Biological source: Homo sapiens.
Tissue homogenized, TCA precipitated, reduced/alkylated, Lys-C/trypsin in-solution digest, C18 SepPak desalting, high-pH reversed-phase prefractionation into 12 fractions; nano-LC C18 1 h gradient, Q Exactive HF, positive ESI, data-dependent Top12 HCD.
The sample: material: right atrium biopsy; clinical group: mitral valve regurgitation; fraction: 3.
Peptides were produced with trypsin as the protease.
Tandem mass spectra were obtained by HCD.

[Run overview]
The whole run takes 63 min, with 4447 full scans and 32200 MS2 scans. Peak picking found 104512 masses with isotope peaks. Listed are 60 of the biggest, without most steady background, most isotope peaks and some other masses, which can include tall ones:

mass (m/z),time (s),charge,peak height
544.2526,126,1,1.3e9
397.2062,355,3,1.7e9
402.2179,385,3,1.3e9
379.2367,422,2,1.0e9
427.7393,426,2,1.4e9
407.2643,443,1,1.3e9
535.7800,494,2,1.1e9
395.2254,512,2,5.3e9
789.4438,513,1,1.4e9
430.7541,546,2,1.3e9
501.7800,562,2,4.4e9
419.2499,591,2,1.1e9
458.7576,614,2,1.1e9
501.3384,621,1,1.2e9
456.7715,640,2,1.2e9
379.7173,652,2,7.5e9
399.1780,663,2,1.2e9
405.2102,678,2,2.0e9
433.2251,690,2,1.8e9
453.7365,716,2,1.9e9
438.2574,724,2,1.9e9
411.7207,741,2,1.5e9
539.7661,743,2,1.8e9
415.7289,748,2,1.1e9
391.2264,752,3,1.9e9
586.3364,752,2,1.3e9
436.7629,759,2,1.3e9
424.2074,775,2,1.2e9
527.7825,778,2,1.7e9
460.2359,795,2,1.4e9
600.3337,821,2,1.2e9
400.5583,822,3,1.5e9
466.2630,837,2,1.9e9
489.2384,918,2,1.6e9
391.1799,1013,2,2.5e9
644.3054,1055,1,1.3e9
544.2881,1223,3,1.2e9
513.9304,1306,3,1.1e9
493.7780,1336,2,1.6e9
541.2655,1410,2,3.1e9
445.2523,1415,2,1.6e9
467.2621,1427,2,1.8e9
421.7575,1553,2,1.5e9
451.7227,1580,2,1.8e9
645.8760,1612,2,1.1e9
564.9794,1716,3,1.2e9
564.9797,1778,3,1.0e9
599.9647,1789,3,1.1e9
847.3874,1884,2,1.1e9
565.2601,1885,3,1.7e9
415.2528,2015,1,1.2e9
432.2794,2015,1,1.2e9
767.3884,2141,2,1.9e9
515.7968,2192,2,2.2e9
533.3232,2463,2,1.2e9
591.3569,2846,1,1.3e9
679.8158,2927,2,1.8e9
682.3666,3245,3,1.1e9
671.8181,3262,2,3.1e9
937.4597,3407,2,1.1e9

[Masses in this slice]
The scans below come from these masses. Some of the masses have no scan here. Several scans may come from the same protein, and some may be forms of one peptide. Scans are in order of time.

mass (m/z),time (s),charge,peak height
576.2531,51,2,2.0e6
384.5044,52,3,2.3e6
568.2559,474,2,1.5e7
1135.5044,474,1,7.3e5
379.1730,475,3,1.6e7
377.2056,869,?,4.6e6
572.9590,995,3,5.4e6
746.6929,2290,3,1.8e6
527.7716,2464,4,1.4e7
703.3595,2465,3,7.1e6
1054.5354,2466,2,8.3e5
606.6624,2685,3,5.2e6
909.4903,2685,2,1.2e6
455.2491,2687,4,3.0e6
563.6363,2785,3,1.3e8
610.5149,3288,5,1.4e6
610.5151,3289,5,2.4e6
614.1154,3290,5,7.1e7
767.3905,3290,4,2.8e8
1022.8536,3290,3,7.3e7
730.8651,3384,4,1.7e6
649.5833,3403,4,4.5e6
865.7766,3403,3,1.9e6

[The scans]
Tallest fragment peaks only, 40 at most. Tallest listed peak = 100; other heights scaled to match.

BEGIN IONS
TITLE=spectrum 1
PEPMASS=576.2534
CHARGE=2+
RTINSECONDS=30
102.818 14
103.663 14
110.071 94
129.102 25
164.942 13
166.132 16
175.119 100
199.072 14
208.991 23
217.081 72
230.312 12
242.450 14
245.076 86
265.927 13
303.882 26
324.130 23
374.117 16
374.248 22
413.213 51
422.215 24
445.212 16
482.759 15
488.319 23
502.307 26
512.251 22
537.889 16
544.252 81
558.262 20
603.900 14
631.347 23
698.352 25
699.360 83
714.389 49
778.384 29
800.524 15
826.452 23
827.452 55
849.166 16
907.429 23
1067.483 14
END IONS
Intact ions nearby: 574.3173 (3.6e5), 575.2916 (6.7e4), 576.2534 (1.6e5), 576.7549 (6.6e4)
Proposed sequence: DEEM[Oxidation]EQAKR
Posterior probability: 0.99
Source protein: Myosin-6 (MYH6, P13533) (or a close relative)
Peaks accounted for: y1 +R (175.119), y3 +AK (374.248), y4 +Q (502.307), y5 +E (631.347), y6 +M[Oxidation] (778.384), y7 +E (907.429), b2 +DE (245.076), b3 +E (374.117), y6-CH4SO (714.389), y7-H2O++ (445.212), a2 (217.081), prec-CH4SO++ (544.252)

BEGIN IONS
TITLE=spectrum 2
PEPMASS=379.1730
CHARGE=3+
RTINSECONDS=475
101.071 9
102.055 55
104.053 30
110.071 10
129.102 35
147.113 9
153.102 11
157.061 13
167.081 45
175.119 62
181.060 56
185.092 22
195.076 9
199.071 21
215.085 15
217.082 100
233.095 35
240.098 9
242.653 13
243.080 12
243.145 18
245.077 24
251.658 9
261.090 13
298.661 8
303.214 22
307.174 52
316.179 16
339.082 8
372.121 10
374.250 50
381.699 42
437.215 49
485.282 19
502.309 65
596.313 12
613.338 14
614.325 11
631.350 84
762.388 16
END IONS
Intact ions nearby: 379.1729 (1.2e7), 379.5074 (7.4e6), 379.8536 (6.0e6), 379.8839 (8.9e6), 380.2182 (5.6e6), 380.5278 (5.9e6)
Compared with scan 1, this peptide measures about 16.00 Da lighter. The peaks in common include that scan's b2, y1, y3, y4 and y5. Shifted by that mass: that scan's y6 to 762.388.
Proposed sequence: DEEMEQAKR
Posterior probability: 0.99
Source protein: Myosin-6 (MYH6, P13533) (or a close relative)
Peaks accounted for: y1 +R (175.119), y2 +K (303.214), y3 +A (374.250), y4 +Q (502.309), y4++ (251.658), y5 +E (631.350), y5++ (316.179), y6 +M (762.388), y6++ (381.699), b2 +DE (245.077), y4-NH3 (485.282), y4-NH3++ (243.145), y5-H2O (613.338), y5-NH3 (614.325), y5-H2O++ (307.174), y7-H2O++ (437.215), a2 (217.082), int EM-CO (233.095), int EM-H2O (243.080), int EM (261.090), imm Q (101.071), imm E (102.055), imm M (104.053)

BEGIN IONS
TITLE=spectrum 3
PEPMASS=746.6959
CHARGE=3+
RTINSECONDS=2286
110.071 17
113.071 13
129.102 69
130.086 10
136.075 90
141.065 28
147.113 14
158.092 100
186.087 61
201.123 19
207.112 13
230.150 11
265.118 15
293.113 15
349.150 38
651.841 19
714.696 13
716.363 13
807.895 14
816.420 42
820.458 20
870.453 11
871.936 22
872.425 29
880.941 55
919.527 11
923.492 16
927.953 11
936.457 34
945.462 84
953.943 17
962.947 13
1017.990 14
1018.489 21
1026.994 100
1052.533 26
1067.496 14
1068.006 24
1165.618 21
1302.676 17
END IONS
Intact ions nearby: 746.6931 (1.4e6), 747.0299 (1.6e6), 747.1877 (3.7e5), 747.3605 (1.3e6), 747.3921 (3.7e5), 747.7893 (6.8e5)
Proposed sequence: NAYEESLEHLETFKREN[Deamidated]K
Posterior probability: 0.95
Source protein: Myosin-6 (MYH6, P13533) (or a close relative)
Peaks accounted for: y1 +K (147.113), y7 (923.492), y8 +E (1052.533), y9 +L (1165.618), y10 +H (1302.676), y10++ (651.841), y11++ +E (716.363), y13++ +SL (816.420), y14++ +E (880.941), y15++ +E (945.462), y16++ +Y (1026.994), b2 +NA (186.087), b3 +Y (349.150), y1-H2O (129.102), y1-NH3 (130.086), y14-H2O++ (871.936), y14-NH3++ (872.425), y15-H2O++ (936.457), y16-H2O++ (1017.990), y16-NH3++ (1018.489), a2 (158.092), int SL (201.123), int YE-CO (265.118), int YE (293.113), imm H (110.071), imm Y (136.075)

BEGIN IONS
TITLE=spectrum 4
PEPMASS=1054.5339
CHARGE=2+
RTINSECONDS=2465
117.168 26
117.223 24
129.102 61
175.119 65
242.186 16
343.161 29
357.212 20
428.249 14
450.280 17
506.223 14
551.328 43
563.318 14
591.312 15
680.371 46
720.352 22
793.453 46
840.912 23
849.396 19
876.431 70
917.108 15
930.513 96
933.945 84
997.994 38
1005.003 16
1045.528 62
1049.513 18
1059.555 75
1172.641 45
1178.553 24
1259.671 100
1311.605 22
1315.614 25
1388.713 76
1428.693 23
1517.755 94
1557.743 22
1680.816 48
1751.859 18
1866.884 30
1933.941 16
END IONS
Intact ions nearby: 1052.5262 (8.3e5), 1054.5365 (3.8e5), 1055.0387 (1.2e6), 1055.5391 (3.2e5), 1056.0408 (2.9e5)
Proposed sequence: LKN[Deamidated]AYEESLEHLETFKR
Posterior probability: 0.99
Source protein: Myosin-6 (MYH6, P13533) (or a close relative)
Peaks accounted for: y1 +R (175.119), y3 +FK (450.280), y4 +T (551.328), y5 +E (680.371), y6 +L (793.453), y7 +H (930.513), y8 +E (1059.555), y9 +L (1172.641), y10 +S (1259.671), y11 +E (1388.713), y12 +E (1517.755), y13 +Y (1680.816), y13++ (840.912), y14 +A (1751.859), y14++ (876.431), y15 +N[Deamidated] (1866.884), y15++ (933.945), y16++ +K (997.994), b2 +LK (242.186), b3 +N[Deamidated] (357.212), b4 +A (428.249), b5 +Y (591.312), b6 +E (720.352), b7 +E (849.396), b9 +SL (1049.513), b10 +E (1178.553), b11 +H (1315.614), b12 +L (1428.693), b13 +E (1557.743), b16 +TFK (1933.941), a5 (563.318), prec-H2O++ (1045.528)

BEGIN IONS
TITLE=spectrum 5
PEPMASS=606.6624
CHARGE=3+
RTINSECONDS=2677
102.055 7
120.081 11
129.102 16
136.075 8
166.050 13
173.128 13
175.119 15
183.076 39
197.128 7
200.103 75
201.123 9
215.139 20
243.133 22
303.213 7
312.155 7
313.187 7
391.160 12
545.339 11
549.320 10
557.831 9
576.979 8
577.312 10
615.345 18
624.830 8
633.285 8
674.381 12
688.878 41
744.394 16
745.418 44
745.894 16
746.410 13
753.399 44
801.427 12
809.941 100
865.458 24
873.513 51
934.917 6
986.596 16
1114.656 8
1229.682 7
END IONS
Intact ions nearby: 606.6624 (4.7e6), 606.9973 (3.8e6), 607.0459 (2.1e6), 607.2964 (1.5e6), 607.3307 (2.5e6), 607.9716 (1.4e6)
Proposed sequence: AQLEFN[Deamidated]QIKAEIERK
Posterior probability: 0.98
Source protein: Myosin-6 (MYH6, P13533) (or a close relative)
Peaks accounted for: y2 +RK (303.213), y4 +IE (545.339), y5 +E (674.381), y6 +A (745.418), y7 +K (873.513), y8 +I (986.596), y9 +Q (1114.656), y9++ (557.831), y10 +N[Deamidated] (1229.682), y10++ (615.345), y11++ +F (688.878), y12++ +E (753.399), y13++ +L (809.941), b2 +AQ (200.103), b3 +L (313.187), y1-H2O (129.102), y9-NH3++ (549.320), y12-H2O++ (744.394), y13-NH3++ (801.427), y14-NH3++ (865.458), b2-NH3 (183.076), int LE-CO (215.139), int LE (243.133), int FN[Deamidated]Q (391.160), imm E (102.055), imm F (120.081)

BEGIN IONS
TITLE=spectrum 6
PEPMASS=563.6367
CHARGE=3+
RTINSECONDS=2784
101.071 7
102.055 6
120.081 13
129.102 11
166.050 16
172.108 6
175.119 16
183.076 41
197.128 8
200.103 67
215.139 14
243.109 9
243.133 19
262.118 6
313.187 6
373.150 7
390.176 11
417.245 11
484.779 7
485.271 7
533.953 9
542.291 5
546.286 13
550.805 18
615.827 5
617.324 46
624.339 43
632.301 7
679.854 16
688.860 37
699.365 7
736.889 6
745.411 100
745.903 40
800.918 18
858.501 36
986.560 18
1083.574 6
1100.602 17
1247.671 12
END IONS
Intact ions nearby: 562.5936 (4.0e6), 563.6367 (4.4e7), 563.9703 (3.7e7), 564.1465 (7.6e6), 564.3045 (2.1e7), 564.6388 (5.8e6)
Compared with scan 5, this peptide measures about 129.08 Da lighter. Recurring here: scan 5's b2 and b3. Shifted by that mass, divided by the ion's charge: that scan's y10 to 1100.602 (y9 here), y10++ to 550.805 (y9++ here), y11++ to 624.339 (y10++ here), y12++ to 688.860 (y11++ here).
Proposed sequence: AQLEFNQIKAEIER
Posterior probability: 0.99
Source protein: Myosin-6 (MYH6, P13533) (or a close relative)
Peaks accounted for: y1 +R (175.119), y3 +IE (417.245), y4 +E (546.286), y5 +A (617.324), y7 +IK (858.501), y8 +Q (986.560), y9 +N (1100.602), y9++ (550.805), y10 +F (1247.671), y10++ (624.339), y11++ +E (688.860), b2 +AQ (200.103), b3 +L (313.187), y8-H2O++ (484.779), y8-NH3++ (485.271), y9-NH3 (1083.574), y9-NH3++ (542.291), y10-NH3++ (615.827), y11-H2O++ (679.854), y12-NH3++ (736.889), y13-NH3++ (800.918), b2-NH3 (183.076), a2 (172.108), int LE-CO (215.139), int NQ (243.109), int LE (243.133), int FN (262.118), int FNQ (390.176), imm Q (101.071), imm E (102.055), imm F (120.081)

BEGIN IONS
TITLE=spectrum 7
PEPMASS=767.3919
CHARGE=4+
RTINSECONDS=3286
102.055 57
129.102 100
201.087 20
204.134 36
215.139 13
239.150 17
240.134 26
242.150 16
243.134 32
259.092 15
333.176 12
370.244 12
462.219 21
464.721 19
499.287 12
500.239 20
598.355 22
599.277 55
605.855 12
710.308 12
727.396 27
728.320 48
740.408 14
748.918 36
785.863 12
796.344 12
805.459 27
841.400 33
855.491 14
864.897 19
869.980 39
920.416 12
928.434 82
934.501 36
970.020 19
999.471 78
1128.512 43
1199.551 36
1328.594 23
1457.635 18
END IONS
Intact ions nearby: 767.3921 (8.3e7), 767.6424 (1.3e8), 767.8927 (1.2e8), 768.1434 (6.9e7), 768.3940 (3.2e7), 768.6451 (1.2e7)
Proposed sequence: KQLEVEKLELQSALEEAEASLEHEEGK
Posterior probability: 0.99
Source protein: Myosin-6 (MYH6, P13533)
Peaks accounted for: y2 +GK (204.134), y3 +E (333.176), y4 +E (462.219), y5 +H (599.277), y6 +E (728.320), y7 +L (841.400), y8 +S (928.434), y8++ (464.721), y9 +A (999.471), y9++ (500.239), y10 +E (1128.512), y11 +A (1199.551), y12 +E (1328.594), y13 +E (1457.635), y14++ +L (785.863), y16++ +SA (864.897), b3 +KQL (370.244), b4 +E (499.287), b5 +V (598.355), b6 +E (727.396), b7 +K (855.491), b10++ +LEL (605.855), b13++ +QSA (748.918), b14++ +L (805.459), b15++ +E (869.980), b16++ +E (934.501), b17++ +A (970.020), y1-H2O (129.102), y6-H2O (710.308), y17-NH3++ (920.416), b2-H2O (239.150), b2-NH3 (240.134), b13-NH3++ (740.408), int EA (201.087), int LE-CO (215.139), int QL (242.150), int LE (243.134), int EE (259.092), imm E (102.055)

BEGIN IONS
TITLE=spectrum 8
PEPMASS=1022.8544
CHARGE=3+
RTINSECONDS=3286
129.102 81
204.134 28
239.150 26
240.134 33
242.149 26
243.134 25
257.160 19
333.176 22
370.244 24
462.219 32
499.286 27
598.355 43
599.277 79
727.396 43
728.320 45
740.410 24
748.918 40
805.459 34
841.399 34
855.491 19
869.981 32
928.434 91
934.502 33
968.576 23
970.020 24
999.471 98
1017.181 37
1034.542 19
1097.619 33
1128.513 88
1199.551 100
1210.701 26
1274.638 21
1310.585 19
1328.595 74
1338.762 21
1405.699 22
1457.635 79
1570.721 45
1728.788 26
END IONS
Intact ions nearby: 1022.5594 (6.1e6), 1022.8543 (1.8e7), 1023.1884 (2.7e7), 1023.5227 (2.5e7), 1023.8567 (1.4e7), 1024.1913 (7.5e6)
Same neutral mass as scan 7, at another charge and at about the same time. Recurring here: that scan's y6, y7, y8, y9, y10, y11, y12 and y13.
Proposed sequence: KQLEVEKLELQSALEEAEASLEHEEGK
Posterior probability: 0.99
Source protein: Myosin-6 (MYH6, P13533)
Peaks accounted for: y2 +GK (204.134), y3 +E (333.176), y4 +E (462.219), y5 +H (599.277), y6 +E (728.320), y7 +L (841.399), y8 +S (928.434), y9 +A (999.471), y10 +E (1128.513), y11 +A (1199.551), y12 +E (1328.595), y13 +E (1457.635), y14 +L (1570.721), y16 +SA (1728.788), y25++ (1405.699), b2 +KQ (257.160), b3 +L (370.244), b4 +E (499.286), b5 +V (598.355), b6 +E (727.396), b7 +K (855.491), b8 +L (968.576), b9 +E (1097.619), b10 +L (1210.701), b11 +Q (1338.762), b13++ +SA (748.918), b14++ +L (805.459), b15++ +E (869.981), b16++ +E (934.502), b17++ +A (970.020), b18++ +E (1034.542), y1-H2O (129.102), y12-H2O (1310.585), b2-H2O (239.150), b2-NH3 (240.134), b13-NH3++ (740.410), prec-NH3+++ (1017.181), int QL (242.149), int LE (243.134)

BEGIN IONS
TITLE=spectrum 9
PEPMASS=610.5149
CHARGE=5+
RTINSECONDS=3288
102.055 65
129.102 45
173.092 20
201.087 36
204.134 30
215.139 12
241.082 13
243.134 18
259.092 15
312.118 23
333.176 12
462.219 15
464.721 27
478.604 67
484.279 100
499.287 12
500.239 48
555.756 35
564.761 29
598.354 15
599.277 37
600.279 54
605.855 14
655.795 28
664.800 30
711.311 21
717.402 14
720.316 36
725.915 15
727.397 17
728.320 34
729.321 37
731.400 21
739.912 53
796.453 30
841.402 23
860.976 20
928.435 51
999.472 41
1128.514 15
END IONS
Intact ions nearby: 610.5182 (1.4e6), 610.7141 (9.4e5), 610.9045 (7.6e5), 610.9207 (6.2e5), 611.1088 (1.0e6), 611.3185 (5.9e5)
Compared with scan 7, this peptide measures about 18.00 Da lighter. The peaks in common include that scan's y5, y6, y7, y8, y8++, y9, y9++ and y10. Shifted by that mass, divided by the ion's charge: that scan's b13++ to 739.912, b14++ to 796.453, b15++ to 860.976.
Proposed sequence: KQLEVEKLELQS[Dehydrated]ALEEAEASLEHEEGK
Posterior probability: 0.80
Other contenders: anything else (0.20)
Source protein: Myosin-6 (MYH6, P13533), if the peptide is right
Peaks accounted for: y2 +GK (204.134), y3 +E (333.176), y4 +E (462.219), y5 +H (599.277), y6 +E (728.320), y7 +L (841.402), y8 +S (928.435), y8++ (464.721), y9 +A (999.472), y9++ (500.239), y10 +E (1128.514), y10++ (564.761), y11++ +A (600.279), y12++ +E (664.800), y13++ +E (729.321), b4 (499.287), b5 +V (598.354), b6 +E (727.397), b10++ (605.855), b13++ +QS[Dehydrated]A (739.912), b14++ +L (796.453), b15++ +E (860.976), y1-H2O (129.102), y10-H2O++ (555.756), y12-H2O++ (655.795), y13-H2O++ (720.316), b13-NH3++ (731.400), int EA-CO (173.092), int EA (201.087), int LE-CO (215.139), int EE-H2O (241.082), int LE (243.134), int EE (259.092), int LELQ (484.279), imm E (102.055)

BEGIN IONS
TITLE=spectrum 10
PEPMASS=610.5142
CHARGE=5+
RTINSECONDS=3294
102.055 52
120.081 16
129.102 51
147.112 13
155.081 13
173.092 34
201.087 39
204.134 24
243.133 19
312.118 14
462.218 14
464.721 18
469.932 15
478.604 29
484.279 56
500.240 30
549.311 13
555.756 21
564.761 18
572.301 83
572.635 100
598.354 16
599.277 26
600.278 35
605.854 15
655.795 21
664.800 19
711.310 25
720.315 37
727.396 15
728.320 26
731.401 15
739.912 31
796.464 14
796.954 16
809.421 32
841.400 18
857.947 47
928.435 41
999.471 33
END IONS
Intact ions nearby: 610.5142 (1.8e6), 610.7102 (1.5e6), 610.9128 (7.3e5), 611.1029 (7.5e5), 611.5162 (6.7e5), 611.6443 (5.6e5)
Relative to scan 7, the neutral mass is about 18.00 Da lighter. The peaks in common include that scan's y4, y5, y6, y7, y8, y8++, y9 and y9++. Shifted by that mass, divided by the ion's charge: scan 7's b13++ to 739.912.
Proposed sequence: KQLEVEKLELQS[Dehydrated]ALEEAEASLEHEEGK
Posterior probability: 0.60
Other contenders: KQLEVEKLELQSALEE[Dehydrated]AEASLEHEEGK (0.15); KQLEVEKLELQSALE[Dehydrated]EAEASLEHEEGK (0.15); anything else (0.10)
These differ only in where the modification sits.
Source protein: Myosin-6 (MYH6, P13533)
Peaks accounted for under the best match: y1 +K (147.112), y2 +G (204.134), y4 +EE (462.218), y5 +H (599.277), y6 +E (728.320), y7 +L (841.400), y8 +S (928.435), y8++ (464.721), y9 +A (999.471), y9++ (500.240), y10++ +E (564.761), y11++ +A (600.278), y12++ +E (664.800), b5 (598.354), b6 +E (727.396), b9++ +KLE (549.311), b10++ +L (605.854), b12+++ +QS[Dehydrated] (469.932), b13++ +A (739.912), y1-H2O (129.102), y10-H2O++ (555.756), y12-H2O++ (655.795), y13-H2O++ (720.315), b2-H2O++ (120.081), b13-NH3++ (731.401), int EA-CO (173.092), int EA (201.087), int LE (243.133), int LELQ (484.279), imm E (102.055)

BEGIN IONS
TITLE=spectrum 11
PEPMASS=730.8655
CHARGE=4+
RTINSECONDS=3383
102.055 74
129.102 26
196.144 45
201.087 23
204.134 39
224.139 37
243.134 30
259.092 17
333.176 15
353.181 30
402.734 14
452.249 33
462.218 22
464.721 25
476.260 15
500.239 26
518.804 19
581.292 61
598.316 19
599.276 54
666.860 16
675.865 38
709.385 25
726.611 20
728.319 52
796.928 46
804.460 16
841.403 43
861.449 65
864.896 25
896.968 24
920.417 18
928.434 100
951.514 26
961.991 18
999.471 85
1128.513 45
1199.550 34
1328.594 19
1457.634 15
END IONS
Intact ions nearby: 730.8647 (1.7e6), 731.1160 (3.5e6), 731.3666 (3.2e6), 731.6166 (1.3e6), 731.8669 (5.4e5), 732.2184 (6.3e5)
Proposed sequence: QLEVE[Dehydrated]KLELQSALEEAEASLEHEEGK
Posterior probability: 0.40
Other contenders: QLE[Dehydrated]VEKLELQSALEEAEASLEHEEGK (0.35); QLEVEKLE[Dehydrated]LQSALEEAEASLEHEEGK (0.10); anything else (0.15)
These differ only in where the modification sits.
Source protein: Myosin-6 (MYH6, P13533)
Peaks accounted for under the best match: y2 +GK (204.134), y3 +E (333.176), y4 +E (462.218), y5 +H (599.276), y6 +E (728.319), y7 +L (841.403), y8 +S (928.434), y8++ (464.721), y9 +A (999.471), y9++ (500.239), y10 +E (1128.513), y11 +A (1199.550), y12 +E (1328.594), y13 +E (1457.634), y16++ +SAL (864.896), b5 (581.292), b6 +K (709.385), b8 +LE (951.514), b8++ (476.260), b12++ (675.865), b14++ +LE (796.928), b15++ +E (861.449), b16++ +A (896.968), y1-H2O (129.102), y17-NH3++ (920.417), b2-H2O (224.139), b3-H2O (353.181), b4-H2O (452.249), b7-H2O (804.460), b7-H2O++ (402.734), b12-H2O++ (666.860), prec-NH3++++ (726.611), int EA (201.087), int LE (243.134), int EE (259.092), imm E (102.055)

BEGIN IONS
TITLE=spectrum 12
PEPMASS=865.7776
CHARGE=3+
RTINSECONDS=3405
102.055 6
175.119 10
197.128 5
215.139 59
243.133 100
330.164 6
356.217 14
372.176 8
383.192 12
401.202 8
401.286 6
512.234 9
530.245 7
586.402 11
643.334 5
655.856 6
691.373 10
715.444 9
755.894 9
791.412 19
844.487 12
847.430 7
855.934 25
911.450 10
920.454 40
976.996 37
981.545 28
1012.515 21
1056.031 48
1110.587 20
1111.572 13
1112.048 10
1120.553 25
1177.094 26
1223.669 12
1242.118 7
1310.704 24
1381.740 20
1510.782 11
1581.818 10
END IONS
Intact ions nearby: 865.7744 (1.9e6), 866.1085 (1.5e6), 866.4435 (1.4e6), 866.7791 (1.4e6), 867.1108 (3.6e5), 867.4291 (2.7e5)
Proposed sequence: LELQ[Deamidated]SALEEAEASLEHEEGKILR
Posterior probability: 0.99
Source protein: Myosin-6 (MYH6, P13533)
Peaks accounted for: y1 +R (175.119), y3 +IL (401.286), y5 +GK (586.402), y6 +E (715.444), y7 +E (844.487), y8 +H (981.545), y9 +E (1110.587), y10 +L (1223.669), y11 +S (1310.704), y11++ (655.856), y12 +A (1381.740), y12++ (691.373), y13 +E (1510.782), y13++ (755.894), y14 +A (1581.818), y14++ (791.412), y15++ +E (855.934), y16++ +E (920.454), y17++ +L (976.996), y18++ +A (1012.515), y19++ +S (1056.031), y20++ +Q[Deamidated] (1120.553), y21++ +L (1177.094), b2 +LE (243.133), b3 +L (356.217), b6 +Q[Deamidated]SA (643.334), y16-H2O++ (911.450), y20-NH3++ (1112.048), a2 (215.139), int LQ[Deamidated]S (330.164), int ELQ[Deamidated] (372.176), int LQ[Deamidated]SA (401.202), imm E (102.055)

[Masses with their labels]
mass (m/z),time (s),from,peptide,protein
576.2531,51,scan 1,DEEM[Oxidation]EQAKR,MYH6 (or a close relative)
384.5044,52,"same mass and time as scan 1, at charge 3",DEEM[Oxidation]EQAKR,MYH6 (or a close relative)
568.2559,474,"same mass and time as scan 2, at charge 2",DEEMEQAKR,MYH6 (or a close relative)
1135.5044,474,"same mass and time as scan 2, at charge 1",DEEMEQAKR,MYH6 (or a close relative)
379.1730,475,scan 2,DEEMEQAKR,MYH6 (or a close relative)
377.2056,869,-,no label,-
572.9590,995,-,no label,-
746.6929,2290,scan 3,NAYEESLEHLETFKREN[Deamidated]K,MYH6 (or a close relative)
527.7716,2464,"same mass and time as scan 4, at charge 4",LKN[Deamidated]AYEESLEHLETFKR,MYH6 (or a close relative)
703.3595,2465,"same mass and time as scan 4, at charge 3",LKN[Deamidated]AYEESLEHLETFKR,MYH6 (or a close relative)
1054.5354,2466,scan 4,LKN[Deamidated]AYEESLEHLETFKR,MYH6 (or a close relative)
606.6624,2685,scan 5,AQLEFN[Deamidated]QIKAEIERK,MYH6 (or a close relative)
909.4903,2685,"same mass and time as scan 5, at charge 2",AQLEFN[Deamidated]QIKAEIERK,MYH6 (or a close relative)
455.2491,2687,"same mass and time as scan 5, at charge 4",AQLEFN[Deamidated]QIKAEIERK,MYH6 (or a close relative)
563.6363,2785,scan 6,AQLEFNQIKAEIER,MYH6 (or a close relative)
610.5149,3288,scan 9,KQLEVEKLELQS[Dehydrated]ALEEAEASLEHEEGK (uncertain),"MYH6, if the peptide is right"
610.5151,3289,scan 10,KQLEVEKLELQS[Dehydrated]ALEEAEASLEHEEGK (site uncertain),MYH6
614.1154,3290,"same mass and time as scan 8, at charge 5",KQLEVEKLELQSALEEAEASLEHEEGK,MYH6
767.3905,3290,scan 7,KQLEVEKLELQSALEEAEASLEHEEGK,MYH6
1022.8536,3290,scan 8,KQLEVEKLELQSALEEAEASLEHEEGK,MYH6
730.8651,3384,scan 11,QLEVE[Dehydrated]KLELQSALEEAEASLEHEEGK (site uncertain),MYH6
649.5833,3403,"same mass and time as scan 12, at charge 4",LELQ[Deamidated]SALEEAEASLEHEEGKILR,MYH6
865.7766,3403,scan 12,LELQ[Deamidated]SALEEAEASLEHEEGKILR,MYH6

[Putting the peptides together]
- Scans 1, 2, 3, 4, 5, 6, 7, 8, 10, 11 and 12: 8 peptides of Myosin-6 (MYH6, P13533). These scans cover residues 1486-1505, 1533-1577 and 1582-1590 of its 1939 residues. 5 of the peptides could also come from a close relative. Scan 9 may belong here too.